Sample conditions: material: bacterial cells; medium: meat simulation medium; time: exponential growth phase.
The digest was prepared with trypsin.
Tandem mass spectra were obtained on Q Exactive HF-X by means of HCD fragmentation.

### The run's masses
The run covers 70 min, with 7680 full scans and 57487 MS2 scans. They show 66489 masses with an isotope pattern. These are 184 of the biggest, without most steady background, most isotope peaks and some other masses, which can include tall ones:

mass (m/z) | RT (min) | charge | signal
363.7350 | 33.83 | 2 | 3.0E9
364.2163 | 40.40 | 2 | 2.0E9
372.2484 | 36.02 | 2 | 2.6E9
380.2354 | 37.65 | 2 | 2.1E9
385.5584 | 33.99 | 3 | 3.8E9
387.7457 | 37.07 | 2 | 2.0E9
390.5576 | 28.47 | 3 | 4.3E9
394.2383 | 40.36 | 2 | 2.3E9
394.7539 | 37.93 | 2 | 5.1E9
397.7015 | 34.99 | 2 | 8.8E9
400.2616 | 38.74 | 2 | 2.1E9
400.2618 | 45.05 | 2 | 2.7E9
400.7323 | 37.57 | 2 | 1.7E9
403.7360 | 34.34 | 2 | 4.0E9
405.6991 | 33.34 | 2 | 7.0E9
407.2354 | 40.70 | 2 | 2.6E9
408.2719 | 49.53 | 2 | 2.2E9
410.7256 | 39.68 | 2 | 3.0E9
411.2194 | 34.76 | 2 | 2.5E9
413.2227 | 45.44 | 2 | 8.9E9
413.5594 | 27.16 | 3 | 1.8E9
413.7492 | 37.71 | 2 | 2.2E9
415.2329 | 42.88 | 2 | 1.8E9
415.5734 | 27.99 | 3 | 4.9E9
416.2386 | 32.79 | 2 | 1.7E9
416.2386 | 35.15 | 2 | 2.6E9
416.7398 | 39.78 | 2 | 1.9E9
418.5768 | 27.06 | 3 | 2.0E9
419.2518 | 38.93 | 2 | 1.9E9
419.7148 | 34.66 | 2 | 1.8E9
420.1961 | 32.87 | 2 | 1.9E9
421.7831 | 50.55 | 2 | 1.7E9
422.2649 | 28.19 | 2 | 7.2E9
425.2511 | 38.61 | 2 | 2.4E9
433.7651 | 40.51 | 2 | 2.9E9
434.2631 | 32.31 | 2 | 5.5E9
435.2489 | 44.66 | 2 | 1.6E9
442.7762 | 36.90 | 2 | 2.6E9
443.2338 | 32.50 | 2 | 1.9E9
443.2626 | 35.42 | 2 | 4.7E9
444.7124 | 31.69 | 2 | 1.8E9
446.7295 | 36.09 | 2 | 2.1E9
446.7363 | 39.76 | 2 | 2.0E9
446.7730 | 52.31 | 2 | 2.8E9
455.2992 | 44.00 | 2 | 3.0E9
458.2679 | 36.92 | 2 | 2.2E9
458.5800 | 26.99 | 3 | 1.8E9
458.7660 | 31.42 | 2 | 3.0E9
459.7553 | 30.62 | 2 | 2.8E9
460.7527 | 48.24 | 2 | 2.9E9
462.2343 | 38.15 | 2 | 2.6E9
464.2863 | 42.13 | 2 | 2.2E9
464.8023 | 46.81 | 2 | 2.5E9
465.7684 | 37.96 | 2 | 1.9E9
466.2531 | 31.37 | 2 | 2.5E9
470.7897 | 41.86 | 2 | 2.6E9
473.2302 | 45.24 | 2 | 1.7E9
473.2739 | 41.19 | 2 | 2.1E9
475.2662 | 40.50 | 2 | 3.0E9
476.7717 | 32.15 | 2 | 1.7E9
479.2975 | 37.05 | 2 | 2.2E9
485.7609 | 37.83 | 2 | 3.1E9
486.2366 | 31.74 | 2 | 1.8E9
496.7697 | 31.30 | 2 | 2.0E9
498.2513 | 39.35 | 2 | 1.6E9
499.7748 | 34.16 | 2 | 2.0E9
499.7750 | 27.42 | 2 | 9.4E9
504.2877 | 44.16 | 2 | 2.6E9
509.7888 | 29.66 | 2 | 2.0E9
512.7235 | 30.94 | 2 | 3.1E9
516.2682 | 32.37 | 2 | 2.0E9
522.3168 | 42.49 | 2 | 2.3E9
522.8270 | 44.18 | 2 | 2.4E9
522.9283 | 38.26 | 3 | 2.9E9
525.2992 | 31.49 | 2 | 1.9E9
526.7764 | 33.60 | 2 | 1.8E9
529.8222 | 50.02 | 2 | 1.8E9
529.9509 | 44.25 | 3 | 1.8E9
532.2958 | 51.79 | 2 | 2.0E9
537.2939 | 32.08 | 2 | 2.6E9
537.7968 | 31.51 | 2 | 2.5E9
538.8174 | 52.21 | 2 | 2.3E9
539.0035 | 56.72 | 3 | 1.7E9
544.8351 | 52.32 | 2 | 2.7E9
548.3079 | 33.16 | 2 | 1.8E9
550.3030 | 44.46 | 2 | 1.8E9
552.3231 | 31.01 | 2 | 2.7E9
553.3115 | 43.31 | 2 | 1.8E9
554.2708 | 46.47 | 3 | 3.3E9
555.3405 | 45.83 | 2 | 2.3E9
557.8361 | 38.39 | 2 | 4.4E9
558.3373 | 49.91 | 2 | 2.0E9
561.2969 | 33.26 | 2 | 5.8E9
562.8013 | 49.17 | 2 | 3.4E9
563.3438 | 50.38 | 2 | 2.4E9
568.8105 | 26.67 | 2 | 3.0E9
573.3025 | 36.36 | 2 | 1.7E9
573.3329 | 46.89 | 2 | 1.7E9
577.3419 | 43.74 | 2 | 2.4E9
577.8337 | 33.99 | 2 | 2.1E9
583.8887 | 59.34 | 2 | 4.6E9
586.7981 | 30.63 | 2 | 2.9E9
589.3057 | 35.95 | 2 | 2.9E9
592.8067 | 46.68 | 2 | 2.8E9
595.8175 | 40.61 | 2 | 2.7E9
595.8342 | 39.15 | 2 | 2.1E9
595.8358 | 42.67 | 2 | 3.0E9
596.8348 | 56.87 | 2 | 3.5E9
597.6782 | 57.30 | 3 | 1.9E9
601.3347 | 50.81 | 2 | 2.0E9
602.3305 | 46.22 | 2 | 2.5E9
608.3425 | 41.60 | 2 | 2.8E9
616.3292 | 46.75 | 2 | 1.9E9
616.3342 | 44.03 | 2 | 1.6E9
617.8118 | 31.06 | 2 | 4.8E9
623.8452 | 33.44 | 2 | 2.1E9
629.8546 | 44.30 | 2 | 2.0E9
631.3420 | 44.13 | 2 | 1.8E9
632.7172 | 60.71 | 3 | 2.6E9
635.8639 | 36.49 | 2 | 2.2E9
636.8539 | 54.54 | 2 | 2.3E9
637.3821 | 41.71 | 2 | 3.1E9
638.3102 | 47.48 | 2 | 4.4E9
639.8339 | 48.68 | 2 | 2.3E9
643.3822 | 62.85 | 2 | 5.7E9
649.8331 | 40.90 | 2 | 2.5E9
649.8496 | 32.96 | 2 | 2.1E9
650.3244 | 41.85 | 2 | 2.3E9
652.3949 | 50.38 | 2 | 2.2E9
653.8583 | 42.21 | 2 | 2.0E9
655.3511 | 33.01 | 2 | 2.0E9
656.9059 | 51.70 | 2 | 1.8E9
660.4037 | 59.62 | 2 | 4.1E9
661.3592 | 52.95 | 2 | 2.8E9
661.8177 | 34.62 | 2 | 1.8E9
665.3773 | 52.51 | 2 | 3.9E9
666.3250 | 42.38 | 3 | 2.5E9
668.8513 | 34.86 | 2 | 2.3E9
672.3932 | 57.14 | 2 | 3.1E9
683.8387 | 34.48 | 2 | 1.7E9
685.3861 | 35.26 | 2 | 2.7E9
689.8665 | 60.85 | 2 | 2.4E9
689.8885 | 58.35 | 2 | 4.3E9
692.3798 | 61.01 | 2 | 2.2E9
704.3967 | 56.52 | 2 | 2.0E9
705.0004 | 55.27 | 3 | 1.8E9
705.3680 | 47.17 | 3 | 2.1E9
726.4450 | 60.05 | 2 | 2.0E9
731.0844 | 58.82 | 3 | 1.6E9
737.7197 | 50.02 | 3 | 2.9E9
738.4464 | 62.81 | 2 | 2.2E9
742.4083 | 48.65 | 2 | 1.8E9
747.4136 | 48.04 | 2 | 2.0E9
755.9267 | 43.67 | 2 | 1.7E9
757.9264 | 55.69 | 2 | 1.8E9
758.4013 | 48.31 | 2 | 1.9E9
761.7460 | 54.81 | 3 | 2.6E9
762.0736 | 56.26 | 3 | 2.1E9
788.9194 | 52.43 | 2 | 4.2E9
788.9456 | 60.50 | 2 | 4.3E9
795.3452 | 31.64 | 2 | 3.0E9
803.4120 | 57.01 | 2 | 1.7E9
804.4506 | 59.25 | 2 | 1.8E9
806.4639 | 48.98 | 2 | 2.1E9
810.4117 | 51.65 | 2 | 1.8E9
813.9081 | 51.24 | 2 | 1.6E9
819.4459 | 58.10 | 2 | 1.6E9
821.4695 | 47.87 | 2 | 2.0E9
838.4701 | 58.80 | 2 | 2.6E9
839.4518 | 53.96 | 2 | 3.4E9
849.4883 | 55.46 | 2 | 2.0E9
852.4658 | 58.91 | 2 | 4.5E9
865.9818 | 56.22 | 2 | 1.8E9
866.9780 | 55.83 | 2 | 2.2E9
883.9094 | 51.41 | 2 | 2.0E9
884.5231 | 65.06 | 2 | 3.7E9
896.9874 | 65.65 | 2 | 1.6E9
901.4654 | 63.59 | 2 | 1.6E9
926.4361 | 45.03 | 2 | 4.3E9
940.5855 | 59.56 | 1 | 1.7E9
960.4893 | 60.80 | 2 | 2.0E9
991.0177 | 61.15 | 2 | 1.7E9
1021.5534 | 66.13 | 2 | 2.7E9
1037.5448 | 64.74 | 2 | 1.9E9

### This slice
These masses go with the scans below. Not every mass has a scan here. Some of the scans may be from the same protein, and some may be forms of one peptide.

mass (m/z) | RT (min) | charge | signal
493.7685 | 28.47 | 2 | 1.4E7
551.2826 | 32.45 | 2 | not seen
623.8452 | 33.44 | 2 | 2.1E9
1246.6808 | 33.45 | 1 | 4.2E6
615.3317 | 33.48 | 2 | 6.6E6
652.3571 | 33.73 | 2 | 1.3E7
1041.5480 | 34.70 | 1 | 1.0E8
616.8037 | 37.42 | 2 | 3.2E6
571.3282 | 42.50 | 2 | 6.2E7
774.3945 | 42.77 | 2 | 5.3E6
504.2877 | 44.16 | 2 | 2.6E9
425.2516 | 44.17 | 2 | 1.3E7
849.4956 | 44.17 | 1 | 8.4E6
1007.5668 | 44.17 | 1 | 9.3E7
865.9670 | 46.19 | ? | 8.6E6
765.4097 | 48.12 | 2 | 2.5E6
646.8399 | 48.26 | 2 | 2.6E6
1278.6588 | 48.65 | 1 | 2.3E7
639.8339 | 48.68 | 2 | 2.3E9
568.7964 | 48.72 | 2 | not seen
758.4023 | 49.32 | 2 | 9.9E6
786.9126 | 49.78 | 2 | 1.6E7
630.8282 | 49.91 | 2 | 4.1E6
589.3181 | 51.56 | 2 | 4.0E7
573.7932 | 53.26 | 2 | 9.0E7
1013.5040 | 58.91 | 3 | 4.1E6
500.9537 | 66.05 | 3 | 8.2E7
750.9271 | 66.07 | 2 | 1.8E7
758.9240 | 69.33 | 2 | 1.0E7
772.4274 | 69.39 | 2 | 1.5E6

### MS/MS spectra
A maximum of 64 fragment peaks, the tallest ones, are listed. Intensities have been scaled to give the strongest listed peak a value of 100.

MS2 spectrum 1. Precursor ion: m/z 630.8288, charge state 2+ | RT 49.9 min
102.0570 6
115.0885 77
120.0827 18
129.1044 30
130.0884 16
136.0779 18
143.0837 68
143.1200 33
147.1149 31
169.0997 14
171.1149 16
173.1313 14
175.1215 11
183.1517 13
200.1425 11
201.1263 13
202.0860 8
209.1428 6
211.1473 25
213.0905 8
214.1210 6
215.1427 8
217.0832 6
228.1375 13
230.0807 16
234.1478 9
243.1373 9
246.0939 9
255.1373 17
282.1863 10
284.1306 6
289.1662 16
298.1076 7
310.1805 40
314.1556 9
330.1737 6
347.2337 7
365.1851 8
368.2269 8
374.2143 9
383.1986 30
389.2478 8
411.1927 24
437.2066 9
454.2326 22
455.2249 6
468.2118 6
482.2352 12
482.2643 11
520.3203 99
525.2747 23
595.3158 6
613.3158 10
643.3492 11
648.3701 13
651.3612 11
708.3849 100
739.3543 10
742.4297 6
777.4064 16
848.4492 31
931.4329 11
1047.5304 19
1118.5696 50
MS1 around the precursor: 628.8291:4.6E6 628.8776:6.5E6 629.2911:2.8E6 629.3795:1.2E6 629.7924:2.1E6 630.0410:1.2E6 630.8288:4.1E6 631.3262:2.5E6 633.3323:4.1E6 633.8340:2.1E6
Fragment matches: y6 = 708.3849, y4 = 520.3203, a2 = 115.0885, b2 = 143.0837, y10 = 1118.5696, y2 = 310.1805, int. LG-CO = 143.1200, y1 = 147.1149, y1-H2O = 129.1044, int. PL = 211.1473, int. AD(-18.01)EL = 411.1927, y9 = 1047.5304, Imm-Y = 136.0779, int. LG = 171.1149, y1-NH3 = 130.0884, int. PL-CO = 183.1517, y5 = 651.3612, int. EL = 243.1373, int. PLY = 374.2143, int. EL-CO = 215.1427, int. AD(-18.01)E = 298.1076, b3 = 214.1210, Imm-E = 102.0570
ID: AAAD(-18.01)ELGMPLYK
Probability correct: 0.60
Runners-up: AAADE(-18.01)LGMPLYK [0.30]
The site of the modification is ambiguous.
From: Enolase (eno, A0A1D2K5L8)

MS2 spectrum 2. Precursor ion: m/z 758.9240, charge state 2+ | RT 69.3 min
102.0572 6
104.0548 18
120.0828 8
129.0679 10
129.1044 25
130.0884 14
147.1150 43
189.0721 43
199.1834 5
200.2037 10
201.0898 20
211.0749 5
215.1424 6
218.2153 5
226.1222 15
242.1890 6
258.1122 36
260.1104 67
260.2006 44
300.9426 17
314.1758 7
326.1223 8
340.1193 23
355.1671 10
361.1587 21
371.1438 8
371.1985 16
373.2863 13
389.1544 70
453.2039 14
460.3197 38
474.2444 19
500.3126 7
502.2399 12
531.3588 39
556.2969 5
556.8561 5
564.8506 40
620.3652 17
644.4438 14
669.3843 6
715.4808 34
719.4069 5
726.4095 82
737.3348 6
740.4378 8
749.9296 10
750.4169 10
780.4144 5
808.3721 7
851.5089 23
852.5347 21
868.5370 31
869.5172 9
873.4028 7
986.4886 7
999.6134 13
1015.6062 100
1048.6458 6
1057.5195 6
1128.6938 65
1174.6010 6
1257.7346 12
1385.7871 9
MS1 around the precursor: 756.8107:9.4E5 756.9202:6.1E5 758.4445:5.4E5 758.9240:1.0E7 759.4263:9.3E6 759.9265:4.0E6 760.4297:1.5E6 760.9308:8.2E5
Fragment matches: y9 = 1015.6062, b4 = 389.1544, b3 = 260.1104, y10 = 1128.6938, y2 = 260.2006, y1 = 147.1150, b2 = 189.0721, y10++ = 564.8506, y5 = 531.3588, y4 = 460.3197, int. GAE = 258.1122, y7 = 715.4808, y8 = 868.5370, y1-H2O = 129.1044, y8-NH3 = 851.5089, a4 = 361.1587, int. AE = 201.0898, a5 = 474.2444, Imm-M = 104.0548, y11-H2O++ = 620.3652, int. GAEI = 371.1985, y1-NH3 = 130.0884, y6 = 644.4438, y3 = 373.2863, b5 = 502.2399, y11 = 1257.7346, int. GA = 129.0679, precursor-NH3++ = 750.4169, y13 = 1385.7871, b4-H2O = 371.1438, Imm-F = 120.0828, int. AEI = 314.1758, b8 = 873.4028, b9 = 986.4886, b10 = 1057.5195, Imm-E = 102.0572, y2-H2O = 242.1890
ID: MGAEIFH(+15.99)ALASILK
Probability correct: 0.99
Runners-up: none in contention
From: Enolase (eno, A0A1D2K5L8)

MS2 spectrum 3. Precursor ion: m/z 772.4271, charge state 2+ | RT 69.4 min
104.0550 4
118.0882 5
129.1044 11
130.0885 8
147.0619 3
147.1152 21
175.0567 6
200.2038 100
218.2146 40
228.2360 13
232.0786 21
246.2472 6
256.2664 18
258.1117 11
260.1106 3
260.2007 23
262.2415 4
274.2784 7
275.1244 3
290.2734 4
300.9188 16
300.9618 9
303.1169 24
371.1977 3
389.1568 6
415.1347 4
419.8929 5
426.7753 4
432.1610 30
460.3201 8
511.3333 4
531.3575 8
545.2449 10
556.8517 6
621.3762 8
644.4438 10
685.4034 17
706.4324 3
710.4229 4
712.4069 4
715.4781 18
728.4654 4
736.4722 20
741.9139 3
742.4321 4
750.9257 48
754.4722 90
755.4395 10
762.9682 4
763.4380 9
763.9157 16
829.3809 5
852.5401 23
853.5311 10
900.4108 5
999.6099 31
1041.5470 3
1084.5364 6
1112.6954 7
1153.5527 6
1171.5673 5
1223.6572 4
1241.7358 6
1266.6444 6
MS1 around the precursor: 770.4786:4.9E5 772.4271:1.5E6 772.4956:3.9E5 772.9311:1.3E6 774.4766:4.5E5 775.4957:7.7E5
Relative to scan 2, the neutral mass is about 27.01 Da heavier. The peaks in common include scan 2's y1, y2, y4, y5, y6 and y7. Moved by the same mass: that scan's b8 to 900.4108, b10 to 1084.5364.
Fragment matches: y9 = 999.6099, b4 = 432.1610, b3 = 303.1169, y2 = 260.2007, y8 = 852.5401, b2 = 232.0786, y1 = 147.1152, y7 = 715.4781, y13++ = 685.4034, precursor-NH3++ = 763.9157, int. GAE = 258.1117, y1-H2O = 129.1044, b5 = 545.2449, y6 = 644.4438, y1-NH3 = 130.0885, y4 = 460.3201, y5 = 531.3575, y11++ = 621.3762, y10 = 1112.6954, y10++ = 556.8517, y11 = 1241.7358, b10 = 1084.5364, b1 = 175.0567, b12-H2O = 1266.6444, b11-H2O = 1153.5527, b7 = 829.3809, b11 = 1171.5673, b8 = 900.4108, Imm-M = 104.0550, y8++ = 426.7753, a3 = 275.1244, int. GAEI = 371.1977, a1 = 147.0619
ID: (+43.01)-MGAEIFHALASILK
Probability correct: 0.90
Runners-up: none in contention
From: Enolase (eno, A0A1D2K5L8)

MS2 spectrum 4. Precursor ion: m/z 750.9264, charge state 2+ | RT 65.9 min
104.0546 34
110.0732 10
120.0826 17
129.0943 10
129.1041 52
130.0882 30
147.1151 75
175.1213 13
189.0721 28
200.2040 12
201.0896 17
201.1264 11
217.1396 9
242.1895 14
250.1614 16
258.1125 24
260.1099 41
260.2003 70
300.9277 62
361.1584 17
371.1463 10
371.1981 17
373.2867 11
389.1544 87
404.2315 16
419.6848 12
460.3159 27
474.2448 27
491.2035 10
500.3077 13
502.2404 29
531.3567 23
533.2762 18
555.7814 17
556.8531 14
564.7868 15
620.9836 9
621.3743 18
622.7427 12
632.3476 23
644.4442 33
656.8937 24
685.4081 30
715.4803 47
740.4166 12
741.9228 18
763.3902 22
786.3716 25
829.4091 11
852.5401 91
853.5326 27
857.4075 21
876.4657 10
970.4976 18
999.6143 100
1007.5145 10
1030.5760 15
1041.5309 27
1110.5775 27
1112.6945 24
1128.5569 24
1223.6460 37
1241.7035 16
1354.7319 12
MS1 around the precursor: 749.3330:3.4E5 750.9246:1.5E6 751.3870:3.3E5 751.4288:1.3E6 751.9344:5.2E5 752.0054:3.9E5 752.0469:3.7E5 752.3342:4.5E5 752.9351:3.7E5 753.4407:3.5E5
Compared with scan 2, the neutral mass is about 16.00 Da lighter. The peaks in common include that scan's b5, y1, y2, y3, y4, y5, y6 and y7. Shifted by that mass: that scan's b8 to 857.4075, b9 to 970.4976, b10 to 1041.5309, y8 to 852.5401, y9 to 999.6143.
Fragment matches: y9 = 999.6143, y8 = 852.5401, b4 = 389.1544, y1 = 147.1151, y2 = 260.2003, y1-H2O = 129.1041, y7 = 715.4803, b3 = 260.1099, b12-H2O = 1223.6460, Imm-M = 104.0546, y6 = 644.4442, y1-NH3 = 130.0882, y13++ = 685.4081, b5 = 502.2404, b2 = 189.0721, a5 = 474.2448, y4 = 460.3159, b10 = 1041.5309, b7 = 786.3716, int. GAE = 258.1125, y12++ = 656.8937, y10 = 1112.6945, b11 = 1128.5569, y5 = 531.3567, b8 = 857.4075, b9 = 970.4976, y11++ = 621.3743, precursor-H2O++ = 741.9228, a4 = 361.1584, int. AE = 201.0896, int. GAEI = 371.1981, b11-H2O++ = 555.7814, Imm-F = 120.0826, b11++ = 564.7868, y2-H2O = 242.1895, y10++ = 556.8531, y9++ = 500.3077, b13 = 1354.7319, a8 = 829.4091, int. SI = 201.1264, y3 = 373.2867, b4-H2O = 371.1463, Imm-H = 110.0732
ID: MGAEIFHALASILK
Probability correct: 0.99
Runners-up: none in contention
From: Enolase (eno, A0A1D2K5L8)

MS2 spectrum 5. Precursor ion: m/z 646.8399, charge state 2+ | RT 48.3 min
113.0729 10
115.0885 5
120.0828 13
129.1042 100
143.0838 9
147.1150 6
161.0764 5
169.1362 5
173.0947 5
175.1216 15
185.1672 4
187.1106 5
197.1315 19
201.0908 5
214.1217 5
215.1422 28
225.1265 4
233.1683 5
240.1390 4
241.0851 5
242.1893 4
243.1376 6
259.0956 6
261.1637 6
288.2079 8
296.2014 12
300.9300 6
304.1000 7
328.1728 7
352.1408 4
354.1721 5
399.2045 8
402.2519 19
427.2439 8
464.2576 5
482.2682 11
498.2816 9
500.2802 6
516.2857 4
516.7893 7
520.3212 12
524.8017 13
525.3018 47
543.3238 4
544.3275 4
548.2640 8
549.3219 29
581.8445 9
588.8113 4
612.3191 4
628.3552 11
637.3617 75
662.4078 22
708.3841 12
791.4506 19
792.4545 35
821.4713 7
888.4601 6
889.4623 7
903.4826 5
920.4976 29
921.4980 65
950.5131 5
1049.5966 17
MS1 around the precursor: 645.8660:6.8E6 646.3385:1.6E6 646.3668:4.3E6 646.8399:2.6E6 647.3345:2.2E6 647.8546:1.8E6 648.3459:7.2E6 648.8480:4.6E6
Fragment matches: none made
ID: none found

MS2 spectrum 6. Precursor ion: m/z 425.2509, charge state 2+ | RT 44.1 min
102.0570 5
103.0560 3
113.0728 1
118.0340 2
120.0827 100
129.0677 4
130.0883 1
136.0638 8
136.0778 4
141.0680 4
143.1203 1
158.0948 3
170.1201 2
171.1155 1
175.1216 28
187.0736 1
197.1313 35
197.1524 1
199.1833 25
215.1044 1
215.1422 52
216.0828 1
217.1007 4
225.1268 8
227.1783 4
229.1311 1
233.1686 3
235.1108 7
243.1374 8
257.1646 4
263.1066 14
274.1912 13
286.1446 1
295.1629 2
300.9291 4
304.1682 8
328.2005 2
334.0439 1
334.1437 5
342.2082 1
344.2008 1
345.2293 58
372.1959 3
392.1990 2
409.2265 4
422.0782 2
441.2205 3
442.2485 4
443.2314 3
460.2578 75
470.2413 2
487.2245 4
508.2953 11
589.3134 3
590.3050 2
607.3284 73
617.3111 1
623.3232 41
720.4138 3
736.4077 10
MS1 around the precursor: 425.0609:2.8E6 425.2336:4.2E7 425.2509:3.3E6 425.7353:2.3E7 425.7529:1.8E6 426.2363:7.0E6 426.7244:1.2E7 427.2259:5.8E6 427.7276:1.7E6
Fragment matches: y5 = 623.3232, y1 = 175.1216, a2 = 199.1833, y4 = 508.2953, y6 = 736.4077, b2 = 227.1783, Imm-Y = 136.0778, y3 = 409.2265, y1-NH3 = 158.0948, y3-NH3 = 392.1990, y2-NH3 = 229.1311, b3 = 342.2082
ID: IIDVYAR
Probability correct: 0.98
Runners-up: none in contention
From: Enolase (eno, A0A1D2K5L8)

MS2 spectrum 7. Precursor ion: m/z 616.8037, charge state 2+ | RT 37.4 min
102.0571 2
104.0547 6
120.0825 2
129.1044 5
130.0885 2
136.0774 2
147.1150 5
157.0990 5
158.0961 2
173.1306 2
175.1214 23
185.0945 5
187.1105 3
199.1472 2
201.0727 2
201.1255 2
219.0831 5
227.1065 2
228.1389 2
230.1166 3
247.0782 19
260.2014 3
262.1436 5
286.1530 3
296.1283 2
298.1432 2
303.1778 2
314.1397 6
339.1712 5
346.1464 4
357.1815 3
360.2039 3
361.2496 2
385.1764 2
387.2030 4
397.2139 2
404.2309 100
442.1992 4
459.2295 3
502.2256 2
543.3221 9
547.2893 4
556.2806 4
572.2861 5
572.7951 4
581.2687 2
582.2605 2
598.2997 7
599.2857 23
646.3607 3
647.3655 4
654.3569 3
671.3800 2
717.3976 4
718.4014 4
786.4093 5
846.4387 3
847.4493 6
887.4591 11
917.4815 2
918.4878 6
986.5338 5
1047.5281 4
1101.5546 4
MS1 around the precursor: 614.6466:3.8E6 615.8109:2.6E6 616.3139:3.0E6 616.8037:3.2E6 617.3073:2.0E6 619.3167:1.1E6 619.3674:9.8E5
Fragment matches: b2 = 247.0782, y8 = 887.4591, y5 = 543.3221, Imm-M = 104.0547, y7 = 786.4093, y9 = 986.5338, y1 = 147.1150, y2 = 262.1436, y1-H2O = 129.1044, a2 = 219.0831, int. TDQP = 442.1992, y10 = 1101.5546, b3 = 346.1464, y6-NH3 = 654.3569, int. PALD = 397.2139, y6 = 671.3800, y1-NH3 = 130.0885
ID: MDVTDQPALDK
Probability correct: 0.99
Runners-up: none in contention
From: Enolase (eno, A0A1D2K5L8)

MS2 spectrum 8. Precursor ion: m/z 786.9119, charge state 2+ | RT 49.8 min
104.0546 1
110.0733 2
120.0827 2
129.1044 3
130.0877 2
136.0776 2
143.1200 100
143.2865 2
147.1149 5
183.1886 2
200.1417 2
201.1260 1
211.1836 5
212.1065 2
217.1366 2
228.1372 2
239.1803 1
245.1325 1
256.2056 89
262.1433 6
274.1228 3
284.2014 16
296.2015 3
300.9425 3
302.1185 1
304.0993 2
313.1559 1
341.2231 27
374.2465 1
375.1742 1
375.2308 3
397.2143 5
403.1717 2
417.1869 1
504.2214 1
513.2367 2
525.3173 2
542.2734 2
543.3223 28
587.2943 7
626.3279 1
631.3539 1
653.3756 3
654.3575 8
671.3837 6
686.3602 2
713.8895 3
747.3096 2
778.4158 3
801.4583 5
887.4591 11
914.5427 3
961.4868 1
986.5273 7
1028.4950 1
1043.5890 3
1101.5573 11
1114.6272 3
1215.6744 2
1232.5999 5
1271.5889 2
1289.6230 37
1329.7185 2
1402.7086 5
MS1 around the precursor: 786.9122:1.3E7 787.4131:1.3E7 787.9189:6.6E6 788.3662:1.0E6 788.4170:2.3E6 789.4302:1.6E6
Against scan 7, the neutral mass is about 340.22 Da heavier. The peaks in common include scan 7's y1, y2, y5, y6, y8, y9 and y10. Shifted by that mass: that scan's b2 to 587.2943 (b5 here), b3 to 686.3602 (b6 here).
Fragment matches: a1 = 143.1200, a2 = 256.2056, y12 = 1289.6230, y5 = 543.3223, b3 = 341.2231, b2 = 284.2014, y8 = 887.4591, y10 = 1101.5573, y6-NH3 = 654.3575, b5 = 587.2943, y9 = 986.5273, y6 = 671.3837, y2 = 262.1433, y13 = 1402.7086, y1 = 147.1149, y11 = 1232.5999, int. PALD = 397.2143, y3 = 375.2308, y1-H2O = 129.1044, y6-H2O = 653.3756, int. GMD = 304.0993, y1-NH3 = 130.0877, int. GMDV = 403.1717, y10-H2O++ = 542.2734, b6 = 686.3602, int. IGMD = 417.1869, int. VT = 201.1260, Imm-M = 104.0546
ID: (+57.02)-IIGMDVTDQPALDK
Probability correct: 0.85
Runners-up: other [0.15]
From: Enolase (eno, A0A1D2K5L8)

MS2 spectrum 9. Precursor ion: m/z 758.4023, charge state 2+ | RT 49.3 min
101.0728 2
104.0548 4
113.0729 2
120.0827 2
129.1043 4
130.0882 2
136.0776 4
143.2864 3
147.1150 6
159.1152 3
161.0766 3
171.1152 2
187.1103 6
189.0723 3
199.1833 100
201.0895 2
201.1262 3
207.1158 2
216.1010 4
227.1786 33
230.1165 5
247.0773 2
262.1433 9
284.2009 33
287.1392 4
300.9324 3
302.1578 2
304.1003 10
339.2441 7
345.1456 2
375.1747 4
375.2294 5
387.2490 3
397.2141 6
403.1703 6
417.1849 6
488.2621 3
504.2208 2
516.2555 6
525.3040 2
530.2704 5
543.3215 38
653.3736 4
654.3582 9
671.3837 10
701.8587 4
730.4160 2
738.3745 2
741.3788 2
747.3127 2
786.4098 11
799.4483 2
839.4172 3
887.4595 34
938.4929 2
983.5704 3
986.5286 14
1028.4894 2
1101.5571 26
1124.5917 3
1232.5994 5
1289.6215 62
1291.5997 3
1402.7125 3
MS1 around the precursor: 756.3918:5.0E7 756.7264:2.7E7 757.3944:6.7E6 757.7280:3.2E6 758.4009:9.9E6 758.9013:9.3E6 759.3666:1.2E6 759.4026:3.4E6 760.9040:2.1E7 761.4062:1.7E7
Relative to scan 8, the neutral mass is about 57.02 Da lighter. Recurring here: scan 8's y5, y6, y8, y9, y10, y11, y12 and y13. Moved by the same mass: scan 8's b2 to 227.1786, b3 to 284.2009, b5 to 530.2704.
Fragment matches: a2 = 199.1833, y12 = 1289.6215, y5 = 543.3215, y8 = 887.4595, b3 = 284.2009, b2 = 227.1786, y10 = 1101.5571, y9 = 986.5286, y7 = 786.4098, int. GMD = 304.1003, y6 = 671.3837, y2 = 262.1433, y6-NH3 = 654.3582, y1 = 147.1150, int. GMDV = 403.1703, int. PALD = 397.2141, int. IGMD = 417.1849, y11 = 1232.5994, y3 = 375.2294, b5 = 530.2704, Imm-M = 104.0548, y6-H2O = 653.3736, y13++ = 701.8587, y1-H2O = 129.1043, int. GM = 189.0723, int. GM-CO = 161.0766, y13 = 1402.7125, int. VT = 201.1262, int. IGM = 302.1578, y1-NH3 = 130.0882, int. MD = 247.0773, int. TDQ = 345.1456, Imm-Q = 101.0728, int. IG = 171.1152
ID: IIGMDVTDQPALDK
Probability correct: 0.99
Runners-up: none in contention
From: Enolase (eno, A0A1D2K5L8)

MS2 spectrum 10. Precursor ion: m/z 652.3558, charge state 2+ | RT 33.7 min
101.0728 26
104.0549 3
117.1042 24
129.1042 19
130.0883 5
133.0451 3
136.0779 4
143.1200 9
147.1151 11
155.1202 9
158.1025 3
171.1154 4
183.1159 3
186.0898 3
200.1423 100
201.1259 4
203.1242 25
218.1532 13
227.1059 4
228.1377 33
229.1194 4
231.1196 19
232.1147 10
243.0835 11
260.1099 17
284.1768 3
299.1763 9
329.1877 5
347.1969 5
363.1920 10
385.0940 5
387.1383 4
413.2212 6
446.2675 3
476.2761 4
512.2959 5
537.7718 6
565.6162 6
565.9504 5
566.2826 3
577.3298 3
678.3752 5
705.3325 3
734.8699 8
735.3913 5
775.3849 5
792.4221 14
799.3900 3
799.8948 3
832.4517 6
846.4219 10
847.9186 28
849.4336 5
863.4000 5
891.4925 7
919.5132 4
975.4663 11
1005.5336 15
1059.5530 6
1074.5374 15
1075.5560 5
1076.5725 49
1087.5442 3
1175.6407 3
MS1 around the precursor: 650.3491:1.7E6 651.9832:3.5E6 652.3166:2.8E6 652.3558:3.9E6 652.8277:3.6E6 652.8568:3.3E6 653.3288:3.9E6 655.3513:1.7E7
Fragment matches: a2 = 200.1423, y10 = 1076.5725, b2 = 228.1377, a1 = 101.0728, y1-H2O = 129.1042, y9 = 1005.5336, y7 = 792.4221, y1 = 147.1151, y3 = 363.1920, b3 = 299.1763, int. VA-CO = 143.1200, y8 = 891.4925, b4 = 413.2212, y10-NH3 = 1059.5530, y6 = 678.3752, y1-NH3 = 130.0883, b5 = 512.2959, int. VA = 171.1154, y4 = 476.2761, int. IS = 201.1259, int. AN = 186.0898, y5 = 577.3298, y11 = 1175.6407, int. IS-H2O = 183.1159
ID: (+57.02)-AVANVNTTISEK
Probability correct: 0.80
Runners-up: other [0.20]
From: Enolase (eno, A0A1D2K5L8), if the peptide is right

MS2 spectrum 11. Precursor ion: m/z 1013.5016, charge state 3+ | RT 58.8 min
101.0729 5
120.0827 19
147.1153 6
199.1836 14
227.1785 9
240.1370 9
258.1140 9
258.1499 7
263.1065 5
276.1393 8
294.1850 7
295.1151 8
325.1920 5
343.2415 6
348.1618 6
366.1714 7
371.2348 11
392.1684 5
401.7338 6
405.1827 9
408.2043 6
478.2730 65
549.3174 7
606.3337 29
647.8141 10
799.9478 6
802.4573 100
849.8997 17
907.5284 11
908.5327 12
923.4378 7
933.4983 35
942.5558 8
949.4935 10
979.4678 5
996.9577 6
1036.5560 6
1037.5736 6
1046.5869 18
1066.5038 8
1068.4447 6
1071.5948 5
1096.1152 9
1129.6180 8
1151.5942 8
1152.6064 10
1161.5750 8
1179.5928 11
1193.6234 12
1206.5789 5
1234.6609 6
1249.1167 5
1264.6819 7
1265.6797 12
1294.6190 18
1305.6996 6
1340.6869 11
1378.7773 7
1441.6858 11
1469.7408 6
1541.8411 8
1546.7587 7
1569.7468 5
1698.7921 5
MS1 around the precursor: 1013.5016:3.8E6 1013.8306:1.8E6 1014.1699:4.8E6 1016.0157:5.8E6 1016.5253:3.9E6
Fragment matches: y8 = 802.4573, y4 = 478.2730, y9 = 933.4983, y6 = 606.3337, Imm-F = 120.0827, y10 = 1046.5869, b13 = 1294.6190, b16++ = 849.8997, a2 = 199.1836, y11 = 1193.6234, b12 = 1179.5928, y12 = 1340.6869, b14 = 1441.6858, b13++ = 647.8141, a12 M+1 = 1152.6064, int. FQE = 405.1827, int. QE = 258.1140, b2 = 227.1785, b12-H2O = 1161.5750, int. FQ = 276.1393, y11-CH4SO = 1129.6180, b11 = 1066.5038, a12 = 1151.5942, int. FM(+15.99) = 295.1151, b17++ = 923.4378, y2 = 294.1850, y5 = 549.3174, y1 = 147.1153, int. FM(+15.99)I = 408.2043, y8++ = 401.7338, b18++ = 996.9577, y13 = 1469.7408, b15 = 1569.7468, b10 = 979.4678, int. DF = 263.1065, int. PVGA = 325.1920, b16 = 1698.7921, Imm-Q = 101.0729
ID: IINGGSHADNSIDFQEFM(+15.99)IMPVGAPSFK
Probability correct: 0.99
Runners-up: none in contention
From: Enolase (eno, A0A1D2K5L8)

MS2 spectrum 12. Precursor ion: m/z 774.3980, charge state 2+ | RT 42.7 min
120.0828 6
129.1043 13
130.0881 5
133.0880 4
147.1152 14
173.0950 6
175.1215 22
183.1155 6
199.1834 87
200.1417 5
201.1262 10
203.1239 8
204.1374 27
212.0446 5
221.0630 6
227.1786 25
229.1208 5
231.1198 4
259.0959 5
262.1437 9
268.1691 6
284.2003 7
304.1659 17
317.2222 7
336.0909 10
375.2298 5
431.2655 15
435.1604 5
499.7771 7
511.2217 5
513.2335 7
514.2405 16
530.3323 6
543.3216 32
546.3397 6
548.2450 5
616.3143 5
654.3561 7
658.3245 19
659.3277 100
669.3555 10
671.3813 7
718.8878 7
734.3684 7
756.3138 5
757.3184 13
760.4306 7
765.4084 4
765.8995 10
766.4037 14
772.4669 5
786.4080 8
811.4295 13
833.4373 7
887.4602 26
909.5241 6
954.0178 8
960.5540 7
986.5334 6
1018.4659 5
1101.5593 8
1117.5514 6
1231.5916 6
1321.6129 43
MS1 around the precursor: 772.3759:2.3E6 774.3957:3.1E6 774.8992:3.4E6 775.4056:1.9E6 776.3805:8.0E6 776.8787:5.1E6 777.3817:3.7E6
Against scan 8, the neutral mass is about 25.03 Da lighter. Recurring here: that scan's y1, y2, y3, y5, y6, y8, y9 and y10.
Fragment matches: a2 = 199.1834, y12 = 1321.6129, y5 = 543.3216, y8 = 887.4602, b2 = 227.1786, y1 = 147.1152, y1-H2O = 129.1043, int. GM(+31.99)D = 336.0909, y2 = 262.1437, y7 = 786.4080, y10 = 1101.5593, y6-NH3 = 654.3561, y6 = 671.3813, b3 = 284.2003, y9 = 986.5334, int. GM(+31.99)DV = 435.1604, y1-NH3 = 130.0881, y3 = 375.2298
ID: IIGM(+31.99)DVTDQPALDK
Probability correct: 0.90
Runners-up: none in contention
From: Enolase (eno, A0A1D2K5L8)

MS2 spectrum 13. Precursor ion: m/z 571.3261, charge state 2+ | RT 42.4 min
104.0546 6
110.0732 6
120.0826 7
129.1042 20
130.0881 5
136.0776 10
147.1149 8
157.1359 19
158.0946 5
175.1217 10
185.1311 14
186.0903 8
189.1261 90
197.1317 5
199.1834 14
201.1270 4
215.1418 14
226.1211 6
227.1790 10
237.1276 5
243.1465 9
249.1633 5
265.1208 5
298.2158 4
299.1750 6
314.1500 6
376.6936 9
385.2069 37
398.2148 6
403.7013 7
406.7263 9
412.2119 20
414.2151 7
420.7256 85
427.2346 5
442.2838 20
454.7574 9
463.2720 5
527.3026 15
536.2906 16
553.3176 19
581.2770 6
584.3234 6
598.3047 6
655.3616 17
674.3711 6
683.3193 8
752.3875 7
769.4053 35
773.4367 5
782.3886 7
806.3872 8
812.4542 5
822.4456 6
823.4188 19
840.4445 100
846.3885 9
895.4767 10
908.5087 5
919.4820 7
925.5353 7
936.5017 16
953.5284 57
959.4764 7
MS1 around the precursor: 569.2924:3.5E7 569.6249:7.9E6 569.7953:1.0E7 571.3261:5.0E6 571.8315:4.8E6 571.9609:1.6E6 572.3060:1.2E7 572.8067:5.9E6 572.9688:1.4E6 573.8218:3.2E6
Fragment matches: b9 = 840.4445, y2 = 189.1261, b9++ = 420.7256, b10 = 953.5284, b8++ = 385.2069, b8 = 769.4053, b9-NH3++ = 412.2119, b9-NH3 = 823.4188, int. AI-CO = 157.1359, b7 = 655.3616, b10-NH3 = 936.5017, b5 = 527.3026, int. AI = 185.1311, int. IL-CO = 199.1834, int. IL = 227.1790, b2 = 243.1465, b8-NH3++ = 376.6936, int. AN = 186.0903, a10 = 925.5353, b4 = 414.2151, b6 = 584.3234, int. GANA = 314.1500, int. NAI = 299.1750, b2-NH3 = 226.1211, a9 = 812.4542, int. AN-CO = 158.0946, int. AIL = 298.2158
ID: NKGNLGANAILG
Probability correct: 0.99
Runners-up: none in contention
From: Enolase (eno, A0A1D2K5L8)

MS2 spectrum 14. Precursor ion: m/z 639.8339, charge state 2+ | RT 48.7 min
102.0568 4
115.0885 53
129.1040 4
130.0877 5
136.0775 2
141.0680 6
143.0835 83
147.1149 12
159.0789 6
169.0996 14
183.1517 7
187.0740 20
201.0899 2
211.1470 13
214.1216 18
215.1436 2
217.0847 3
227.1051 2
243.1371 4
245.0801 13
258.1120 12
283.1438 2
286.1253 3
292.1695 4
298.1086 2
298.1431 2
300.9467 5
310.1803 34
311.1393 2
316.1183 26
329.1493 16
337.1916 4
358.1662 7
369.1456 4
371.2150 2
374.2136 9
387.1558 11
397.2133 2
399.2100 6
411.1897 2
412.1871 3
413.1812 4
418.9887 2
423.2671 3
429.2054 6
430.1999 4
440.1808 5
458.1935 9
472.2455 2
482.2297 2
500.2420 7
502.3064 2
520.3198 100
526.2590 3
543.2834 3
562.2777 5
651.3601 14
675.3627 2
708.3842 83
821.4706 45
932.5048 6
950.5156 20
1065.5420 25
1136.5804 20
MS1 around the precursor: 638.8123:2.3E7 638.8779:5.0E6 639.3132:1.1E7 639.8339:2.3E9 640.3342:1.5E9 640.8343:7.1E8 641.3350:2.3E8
Fragment matches: y4 = 520.3198, b2 = 143.0835, y6 = 708.3842, a2 = 115.0885, y7 = 821.4706, y2 = 310.1803, int. ADE = 316.1183, y9 = 1065.5420, int. AD = 187.0740, y10 = 1136.5804, y8 = 950.5156, b3 = 214.1216, b4 = 329.1493, y5 = 651.3601, int. DE = 245.0801, int. PL = 211.1470, int. AAD = 258.1120, y1 = 147.1149, int. AADE = 387.1558, b5 = 458.1935, int. PLY = 374.2136, int. DEL = 358.1662, int. PL-CO = 183.1517, y8-H2O = 932.5048, int. LGMP = 399.2100, int. AD-CO = 159.0789, int. ADEL = 429.2054, b5-H2O = 440.1808, y1-NH3 = 130.0877, a5 = 430.1999, y2-H2O = 292.1695, y1-H2O = 129.1040, int. EL = 243.1371, Imm-E = 102.0568, int. GMP = 286.1253, y3 = 423.2671, int. DE-CO = 217.0847, y4-H2O = 502.3064, int. ADE-H2O = 298.1086, Imm-Y = 136.0775, int. EL-CO = 215.1436, b4-H2O = 311.1393
ID: AAADELGMPLYK
Probability correct: 0.99
Runners-up: none in contention
From: Enolase (eno, A0A1D2K5L8)

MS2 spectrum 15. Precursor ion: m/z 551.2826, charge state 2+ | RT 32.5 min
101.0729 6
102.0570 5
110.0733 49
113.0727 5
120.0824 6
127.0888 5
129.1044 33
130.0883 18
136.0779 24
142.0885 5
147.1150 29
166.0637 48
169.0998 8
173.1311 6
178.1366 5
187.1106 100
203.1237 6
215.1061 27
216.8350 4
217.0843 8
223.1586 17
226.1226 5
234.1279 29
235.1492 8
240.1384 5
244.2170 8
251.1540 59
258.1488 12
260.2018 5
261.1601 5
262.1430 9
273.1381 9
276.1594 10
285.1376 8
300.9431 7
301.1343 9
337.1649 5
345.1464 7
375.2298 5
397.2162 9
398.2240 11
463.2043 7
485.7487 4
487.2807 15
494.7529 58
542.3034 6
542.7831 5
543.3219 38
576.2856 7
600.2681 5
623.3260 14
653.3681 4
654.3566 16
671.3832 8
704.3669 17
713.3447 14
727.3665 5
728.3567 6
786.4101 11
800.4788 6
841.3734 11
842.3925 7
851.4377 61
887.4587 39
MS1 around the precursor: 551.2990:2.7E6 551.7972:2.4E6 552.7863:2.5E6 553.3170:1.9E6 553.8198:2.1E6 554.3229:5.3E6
Compared with scan 7, this peptide measures about 131.04 Da lighter. The peaks in common include scan 7's y1, y2, y5, y6, y7 and y8. Moved by the same mass: scan 7's b3 to 215.1061 (b2 here).
Fragment matches: a2 = 187.1106, y8 = 887.4587, y5 = 543.3219, y1-H2O = 129.1044, y1 = 147.1150, b2 = 215.1061, y1-NH3 = 130.0883, y6-NH3 = 654.3566, y7 = 786.4101, y2 = 262.1430, int. PALD = 397.2162, y6 = 671.3832, int. TDQ = 345.1464, Imm-Q = 101.0729, y3 = 375.2298, y6-H2O = 653.3681
ID: DVTDQPALDK
Probability correct: 0.99
Runners-up: none in contention
From: Enolase (eno, A0A1D2K5L8)

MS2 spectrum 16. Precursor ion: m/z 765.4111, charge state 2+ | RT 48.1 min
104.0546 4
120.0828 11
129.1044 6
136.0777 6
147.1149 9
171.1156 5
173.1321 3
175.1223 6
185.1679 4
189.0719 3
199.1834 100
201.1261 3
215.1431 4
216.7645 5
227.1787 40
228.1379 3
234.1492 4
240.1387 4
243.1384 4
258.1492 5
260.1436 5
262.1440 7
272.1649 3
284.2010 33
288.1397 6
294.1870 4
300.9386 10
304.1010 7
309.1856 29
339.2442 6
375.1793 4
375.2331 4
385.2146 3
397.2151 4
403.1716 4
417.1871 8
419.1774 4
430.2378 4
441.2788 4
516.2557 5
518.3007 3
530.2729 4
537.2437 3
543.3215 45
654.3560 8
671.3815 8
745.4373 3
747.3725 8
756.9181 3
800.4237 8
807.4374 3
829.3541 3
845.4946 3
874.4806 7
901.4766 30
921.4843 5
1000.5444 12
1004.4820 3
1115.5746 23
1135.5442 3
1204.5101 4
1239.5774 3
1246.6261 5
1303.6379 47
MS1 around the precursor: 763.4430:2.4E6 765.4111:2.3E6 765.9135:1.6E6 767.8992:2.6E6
Fragment matches: none made
ID: no peptide assigned

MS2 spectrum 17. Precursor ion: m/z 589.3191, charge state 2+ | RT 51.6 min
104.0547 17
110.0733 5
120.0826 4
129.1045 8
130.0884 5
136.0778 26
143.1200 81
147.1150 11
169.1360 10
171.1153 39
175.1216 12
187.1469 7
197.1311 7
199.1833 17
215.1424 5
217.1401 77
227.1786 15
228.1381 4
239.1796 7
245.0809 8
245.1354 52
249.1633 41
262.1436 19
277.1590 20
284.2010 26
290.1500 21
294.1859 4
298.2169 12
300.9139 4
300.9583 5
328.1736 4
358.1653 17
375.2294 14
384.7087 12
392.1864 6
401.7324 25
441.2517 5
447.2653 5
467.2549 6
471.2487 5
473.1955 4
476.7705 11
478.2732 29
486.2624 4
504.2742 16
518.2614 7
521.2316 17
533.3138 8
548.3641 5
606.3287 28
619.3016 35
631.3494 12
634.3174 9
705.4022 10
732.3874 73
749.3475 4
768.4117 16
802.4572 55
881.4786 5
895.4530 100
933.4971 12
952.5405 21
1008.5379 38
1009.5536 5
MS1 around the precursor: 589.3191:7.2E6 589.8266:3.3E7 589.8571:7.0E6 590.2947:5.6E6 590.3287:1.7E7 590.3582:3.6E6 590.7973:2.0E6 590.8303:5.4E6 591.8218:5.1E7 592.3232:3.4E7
Compared with scan 11, this peptide measures about 1860.86 Da lighter. The peaks in common include that scan's y1, y2, y4, y6, y8, y8++ and y9.
Fragment matches: a2 = 217.1401, y8 = 802.4572, b2 = 245.1354, y4 = 478.2732, y6 = 606.3287, y8++ = 401.7324, y2-NH3 = 277.1590, b3-H2O = 358.1653, Imm-M = 104.0547, y9 = 933.4971, y1 = 147.1150, y7 = 705.4022, y1-H2O = 129.1045, y9++ = 467.2549, y1-NH3 = 130.0884, Imm-F = 120.0826, int. VGA = 228.1381, y2 = 294.1859, int. MPV = 328.1736
ID: MIMPVGAPSFK
Probability correct: 0.99
Runners-up: none in contention
From: Enolase (eno, A0A1D2K5L8)

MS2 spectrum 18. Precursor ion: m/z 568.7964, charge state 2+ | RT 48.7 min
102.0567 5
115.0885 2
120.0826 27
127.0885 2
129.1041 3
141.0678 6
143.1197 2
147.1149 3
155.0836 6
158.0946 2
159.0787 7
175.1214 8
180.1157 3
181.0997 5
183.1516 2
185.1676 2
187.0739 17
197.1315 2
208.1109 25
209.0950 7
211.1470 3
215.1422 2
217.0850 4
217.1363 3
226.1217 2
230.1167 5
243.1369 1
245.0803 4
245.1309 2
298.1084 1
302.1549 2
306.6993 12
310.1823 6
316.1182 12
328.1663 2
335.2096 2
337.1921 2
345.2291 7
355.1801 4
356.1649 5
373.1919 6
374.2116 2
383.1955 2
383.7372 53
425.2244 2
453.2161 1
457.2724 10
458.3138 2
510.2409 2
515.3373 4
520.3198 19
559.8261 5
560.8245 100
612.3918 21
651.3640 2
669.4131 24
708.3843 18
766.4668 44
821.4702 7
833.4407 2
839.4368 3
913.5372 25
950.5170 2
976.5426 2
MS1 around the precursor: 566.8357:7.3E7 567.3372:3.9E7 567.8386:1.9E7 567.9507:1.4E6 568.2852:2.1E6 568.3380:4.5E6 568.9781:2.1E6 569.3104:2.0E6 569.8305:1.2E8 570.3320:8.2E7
Against scan 14, the neutral mass is about 142.08 Da lighter. Shared peaks include that scan's y1, y2, y4, y5, y6, y7 and y8. Moved by the same mass: scan 14's b4 to 187.0739 (b2 here), b5 to 316.1182 (b3 here).
Fragment matches: y4 = 520.3198, y6 = 708.3843, b2 = 187.0739, b3 = 316.1182, y7 = 821.4702, a2 = 159.0787, y2 = 310.1823, Imm-E = 102.0567, y1 = 147.1149, y1-H2O = 129.1041, y8 = 950.5170, y5 = 651.3640, b3-H2O = 298.1084
ID: ADELGMPLYK
Probability correct: 0.99
Runners-up: none in contention
From: Enolase (eno, A0A1D2K5L8)

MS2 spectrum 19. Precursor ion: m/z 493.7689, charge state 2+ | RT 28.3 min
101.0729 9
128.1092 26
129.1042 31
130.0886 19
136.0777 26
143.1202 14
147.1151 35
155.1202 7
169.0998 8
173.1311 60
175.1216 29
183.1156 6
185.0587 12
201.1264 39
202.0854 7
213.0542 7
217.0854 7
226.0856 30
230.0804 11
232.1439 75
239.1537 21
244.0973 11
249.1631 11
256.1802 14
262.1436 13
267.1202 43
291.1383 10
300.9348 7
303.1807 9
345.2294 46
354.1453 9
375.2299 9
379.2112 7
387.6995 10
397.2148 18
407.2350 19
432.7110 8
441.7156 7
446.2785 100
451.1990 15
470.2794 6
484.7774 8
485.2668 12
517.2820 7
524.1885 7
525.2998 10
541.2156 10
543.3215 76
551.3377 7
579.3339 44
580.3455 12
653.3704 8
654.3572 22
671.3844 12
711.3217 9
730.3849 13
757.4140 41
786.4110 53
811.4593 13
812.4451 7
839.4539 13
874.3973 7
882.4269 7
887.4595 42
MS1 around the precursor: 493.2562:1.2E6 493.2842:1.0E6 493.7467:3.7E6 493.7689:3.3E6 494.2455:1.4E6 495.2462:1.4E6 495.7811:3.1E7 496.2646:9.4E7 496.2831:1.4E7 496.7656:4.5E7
Against scan 15, the neutral mass is about 115.03 Da lighter. Recurring here: that scan's y1, y2, y3, y5, y6, y7 and y8.
Fragment matches: y5 = 543.3215, a2 = 173.1311, y7 = 786.4110, y8 = 887.4595, b2 = 201.1264, y1 = 147.1151, y1-H2O = 129.1042, y6-NH3 = 654.3572, y1-NH3 = 130.0886, int. PALD = 397.2148, y2 = 262.1436, y6 = 671.3844, Imm-Q = 101.0729, y3 = 375.2299, y6-H2O = 653.3704, b2-H2O = 183.1156
ID: VTDQPALDK
Probability correct: 0.99
Runners-up: none in contention
From: Enolase (eno, A0A1D2K5L8)

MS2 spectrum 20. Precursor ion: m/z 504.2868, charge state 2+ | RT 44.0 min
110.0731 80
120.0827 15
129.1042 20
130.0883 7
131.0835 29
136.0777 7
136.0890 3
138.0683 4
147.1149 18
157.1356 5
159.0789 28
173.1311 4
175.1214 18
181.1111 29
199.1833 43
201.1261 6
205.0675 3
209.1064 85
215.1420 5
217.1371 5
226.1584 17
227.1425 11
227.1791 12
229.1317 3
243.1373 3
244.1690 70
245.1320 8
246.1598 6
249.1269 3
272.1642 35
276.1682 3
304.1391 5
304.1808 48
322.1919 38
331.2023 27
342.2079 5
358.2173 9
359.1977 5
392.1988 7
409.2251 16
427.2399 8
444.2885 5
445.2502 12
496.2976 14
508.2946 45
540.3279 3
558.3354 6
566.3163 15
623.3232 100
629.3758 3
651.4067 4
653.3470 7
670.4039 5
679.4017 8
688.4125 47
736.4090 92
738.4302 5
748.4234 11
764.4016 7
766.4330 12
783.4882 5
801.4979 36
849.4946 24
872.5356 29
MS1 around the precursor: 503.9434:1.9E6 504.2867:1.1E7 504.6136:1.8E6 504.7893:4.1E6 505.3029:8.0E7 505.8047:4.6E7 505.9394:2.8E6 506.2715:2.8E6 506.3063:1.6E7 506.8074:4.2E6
Against scan 6, the neutral mass is about 158.07 Da heavier. The two peak together, so the shorter may have broken off the longer in the ion source. The peaks in common include that scan's y1, y3, y4, y5 and y6.
Fragment matches: y5 = 623.3232, y6 = 736.4090, a3 = 244.1690, y4 = 508.2946, b3 = 272.1642, a2 = 131.0835, b2 = 159.0789, y7 = 849.4946, y1 = 175.1214, y3 = 409.2251, Imm-Y = 136.0777, y3-NH3 = 392.1988, y2 = 246.1598, int. IID = 342.2079, y2-NH3 = 229.1317
ID: SAIIDVYAR
Probability correct: 0.99
Runners-up: none in contention
From: Enolase (eno, A0A1D2K5L8)

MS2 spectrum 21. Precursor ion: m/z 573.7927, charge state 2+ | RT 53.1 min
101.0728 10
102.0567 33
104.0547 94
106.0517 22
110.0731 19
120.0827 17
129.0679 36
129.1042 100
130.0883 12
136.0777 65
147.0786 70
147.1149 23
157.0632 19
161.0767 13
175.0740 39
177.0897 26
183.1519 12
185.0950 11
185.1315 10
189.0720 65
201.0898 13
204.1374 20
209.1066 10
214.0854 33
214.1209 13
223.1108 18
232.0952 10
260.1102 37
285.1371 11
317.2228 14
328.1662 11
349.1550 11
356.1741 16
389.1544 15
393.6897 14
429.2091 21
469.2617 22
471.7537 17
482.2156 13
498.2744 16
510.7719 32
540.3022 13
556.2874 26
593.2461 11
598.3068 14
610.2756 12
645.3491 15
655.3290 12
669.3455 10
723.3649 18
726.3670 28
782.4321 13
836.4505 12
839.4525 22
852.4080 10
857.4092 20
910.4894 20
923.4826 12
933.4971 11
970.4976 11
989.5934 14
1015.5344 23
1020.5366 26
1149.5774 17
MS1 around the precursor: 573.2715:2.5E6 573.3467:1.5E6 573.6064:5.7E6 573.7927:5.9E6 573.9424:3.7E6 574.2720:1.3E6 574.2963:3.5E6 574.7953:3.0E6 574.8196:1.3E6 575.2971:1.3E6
Compared with scan 4, the neutral mass is about 354.27 Da lighter. Recurring here: scan 4's b2, b3, b4, b8 and b9. Moved by the same mass: that scan's y4 to 106.0517 (y1 here), y5 to 177.0897 (y2 here), y8 to 498.2744 (y5 here), y9 to 645.3491 (y6 here).
Fragment matches: Imm-M = 104.0547, b2 = 189.0720, b3 = 260.1102, Imm-E = 102.0567, y2 = 177.0897, y10 = 1015.5344, y1 = 106.0517, int. IFHA = 469.2617, b8++ = 429.2091, b8 = 857.4092, Imm-H = 110.0731, Imm-F = 120.0827, y5 = 498.2744, int. FHA = 356.1741, b4 = 389.1544, y6 = 645.3491, b7++ = 393.6897, a2 = 161.0767, b9 = 970.4976
ID: MGAEIFHALAS
Probability correct: 0.99
Runners-up: none in contention
From: Enolase (eno, A0A1D2K5L8)

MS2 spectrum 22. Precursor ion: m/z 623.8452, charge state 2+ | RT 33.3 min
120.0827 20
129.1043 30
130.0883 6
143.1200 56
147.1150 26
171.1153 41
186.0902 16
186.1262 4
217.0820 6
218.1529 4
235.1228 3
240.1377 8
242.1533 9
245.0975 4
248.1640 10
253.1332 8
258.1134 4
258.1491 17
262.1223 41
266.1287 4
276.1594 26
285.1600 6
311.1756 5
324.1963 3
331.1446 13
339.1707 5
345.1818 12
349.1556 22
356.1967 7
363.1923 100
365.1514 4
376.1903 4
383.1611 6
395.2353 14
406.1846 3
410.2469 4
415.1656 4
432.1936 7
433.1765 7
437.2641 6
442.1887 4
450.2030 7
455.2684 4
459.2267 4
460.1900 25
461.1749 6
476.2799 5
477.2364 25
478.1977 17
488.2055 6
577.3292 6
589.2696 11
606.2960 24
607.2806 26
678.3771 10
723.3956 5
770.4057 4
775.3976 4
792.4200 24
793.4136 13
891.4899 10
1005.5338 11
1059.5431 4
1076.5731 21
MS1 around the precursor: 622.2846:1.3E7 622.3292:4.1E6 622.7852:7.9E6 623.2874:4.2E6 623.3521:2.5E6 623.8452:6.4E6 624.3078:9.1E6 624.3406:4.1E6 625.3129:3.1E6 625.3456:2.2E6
Fragment matches: y3 = 363.1923, a2 = 143.1200, b2 = 171.1153, y1-H2O = 129.1043, y2 = 276.1594, y1 = 147.1150, y7 = 792.4200, y10 = 1076.5731, y2-H2O = 258.1491, int. AN = 186.0902, y3-H2O = 345.1818, y9 = 1005.5338, y8 = 891.4899, y6 = 678.3771, b3 = 242.1533, b4 = 356.1967, y1-NH3 = 130.0883, y5 = 577.3292, int. VAN = 285.1600, y4 = 476.2799, b4-NH3 = 339.1707, y10-NH3 = 1059.5431, b5 = 455.2684, y7-NH3 = 775.3976
ID: AVANVNTTISEK
Probability correct: 0.99
Runners-up: none in contention
From: Enolase (eno, A0A1D2K5L8)

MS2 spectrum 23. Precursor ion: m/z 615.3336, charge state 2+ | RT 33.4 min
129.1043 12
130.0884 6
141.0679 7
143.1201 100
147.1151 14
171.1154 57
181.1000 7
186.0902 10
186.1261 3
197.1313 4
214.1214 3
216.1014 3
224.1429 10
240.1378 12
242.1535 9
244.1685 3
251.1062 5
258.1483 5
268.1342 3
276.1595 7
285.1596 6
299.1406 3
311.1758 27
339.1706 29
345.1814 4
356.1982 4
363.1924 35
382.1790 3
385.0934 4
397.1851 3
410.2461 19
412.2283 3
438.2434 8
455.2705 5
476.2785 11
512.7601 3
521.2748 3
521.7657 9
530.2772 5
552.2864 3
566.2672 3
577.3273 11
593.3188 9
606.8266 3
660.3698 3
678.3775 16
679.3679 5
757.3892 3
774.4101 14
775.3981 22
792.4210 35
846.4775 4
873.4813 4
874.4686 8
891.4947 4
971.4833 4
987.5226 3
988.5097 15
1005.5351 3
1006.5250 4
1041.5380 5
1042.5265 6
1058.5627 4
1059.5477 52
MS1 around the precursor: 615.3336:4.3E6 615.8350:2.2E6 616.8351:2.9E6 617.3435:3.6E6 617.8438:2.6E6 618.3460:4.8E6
Relative to scan 22, this peptide measures about 17.02 Da lighter. Shared peaks include scan 22's y1, y2, y3, y4, y5, y6, y7 and y8. Shifted by that mass: that scan's b4 to 339.1706, b5 to 438.2434, y9 to 988.5097, y10 to 1059.5477.
Fragment matches: a2 = 143.1201, b2 = 171.1154, y10 = 1059.5477, y3 = 363.1924, y7 = 792.4210, b4 = 339.1706, a4 = 311.1758, y7-NH3 = 775.3981, a5 = 410.2461, y6 = 678.3775, y9 = 988.5097, y1 = 147.1151, y7-H2O = 774.4101, y1-H2O = 129.1043, y4 = 476.2785, y5 = 577.3273, b3-H2O = 224.1429, b3 = 242.1535, y10-NH3++ = 521.7657, y8-NH3 = 874.4686, b5 = 438.2434, y2 = 276.1595, y10-NH3 = 1042.5265, y1-NH3 = 130.0884, y2-H2O = 258.1483, y10++ = 530.2772, y10-H2O = 1041.5380, y8-H2O = 873.4813, y9-NH3 = 971.4833, y8 = 891.4947, y3-H2O = 345.1814, y10-H2O++ = 521.2748, y6-H2O = 660.3698, int. VN-CO = 186.1261, int. VAN(-17.03) = 268.1342, b6 = 552.2864, int. AN(-17.03)VN = 382.1790, int. NT = 216.1014, int. VN = 214.1214
ID: AVAN(-17.03)VNTTISEK
Probability correct: 0.65
Runners-up: AVANVN(-17.03)TTISEK [0.10]; other [0.25]
The site of the modification is ambiguous.
From: Enolase (eno, A0A1D2K5L8), if the peptide is right

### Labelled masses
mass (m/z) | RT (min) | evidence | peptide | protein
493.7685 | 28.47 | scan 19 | VTDQPALDK | eno
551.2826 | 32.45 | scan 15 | DVTDQPALDK | eno
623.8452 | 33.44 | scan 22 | AVANVNTTISEK | eno
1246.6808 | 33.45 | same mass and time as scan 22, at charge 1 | AVANVNTTISEK | eno
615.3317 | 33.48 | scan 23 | AVAN(-17.03)VNTTISEK (uncertain) | eno, if the peptide is right
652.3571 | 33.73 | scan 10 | (+57.02)-AVANVNTTISEK (uncertain) | eno, if the peptide is right
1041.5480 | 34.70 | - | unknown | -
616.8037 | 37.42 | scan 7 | MDVTDQPALDK | eno
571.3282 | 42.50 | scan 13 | NKGNLGANAILG | eno
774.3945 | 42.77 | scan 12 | IIGM(+31.99)DVTDQPALDK | eno
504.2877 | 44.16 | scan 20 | SAIIDVYAR | eno
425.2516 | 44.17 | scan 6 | IIDVYAR | eno
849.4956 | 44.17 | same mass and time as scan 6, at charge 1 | IIDVYAR | eno
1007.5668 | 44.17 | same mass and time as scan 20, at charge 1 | SAIIDVYAR | eno
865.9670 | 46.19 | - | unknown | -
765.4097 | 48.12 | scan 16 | unknown | -
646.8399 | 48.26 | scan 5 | unknown | -
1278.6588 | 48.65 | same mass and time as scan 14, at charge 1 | AAADELGMPLYK | eno
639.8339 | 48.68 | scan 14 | AAADELGMPLYK | eno
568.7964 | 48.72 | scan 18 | ADELGMPLYK | eno
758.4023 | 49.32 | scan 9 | IIGMDVTDQPALDK | eno
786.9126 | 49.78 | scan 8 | (+57.02)-IIGMDVTDQPALDK | eno
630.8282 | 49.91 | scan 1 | AAAD(-18.01)ELGMPLYK (site uncertain) | eno
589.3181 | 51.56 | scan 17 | MIMPVGAPSFK | eno
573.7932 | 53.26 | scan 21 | MGAEIFHALAS | eno
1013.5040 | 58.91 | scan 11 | IINGGSHADNSIDFQEFM(+15.99)IMPVGAPSFK | eno
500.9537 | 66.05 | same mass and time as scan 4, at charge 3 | MGAEIFHALASILK | eno
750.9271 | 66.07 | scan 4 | MGAEIFHALASILK | eno
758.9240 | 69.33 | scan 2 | MGAEIFH(+15.99)ALASILK | eno
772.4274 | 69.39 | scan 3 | (+43.01)-MGAEIFHALASILK | eno

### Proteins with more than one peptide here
- Scans 1, 2, 3, 4, 6, 7, 8, 9, 11, 12, 13, 14, 15, 17, 18, 19, 20, 21 and 22: 14 peptides of Enolase (eno, A0A1D2K5L8). These scans cover residues 2-10, 67-92, 102-113, 121-132, 149-176 and 181-194 of its 431 residues. Scans 10 and 23 may belong here too.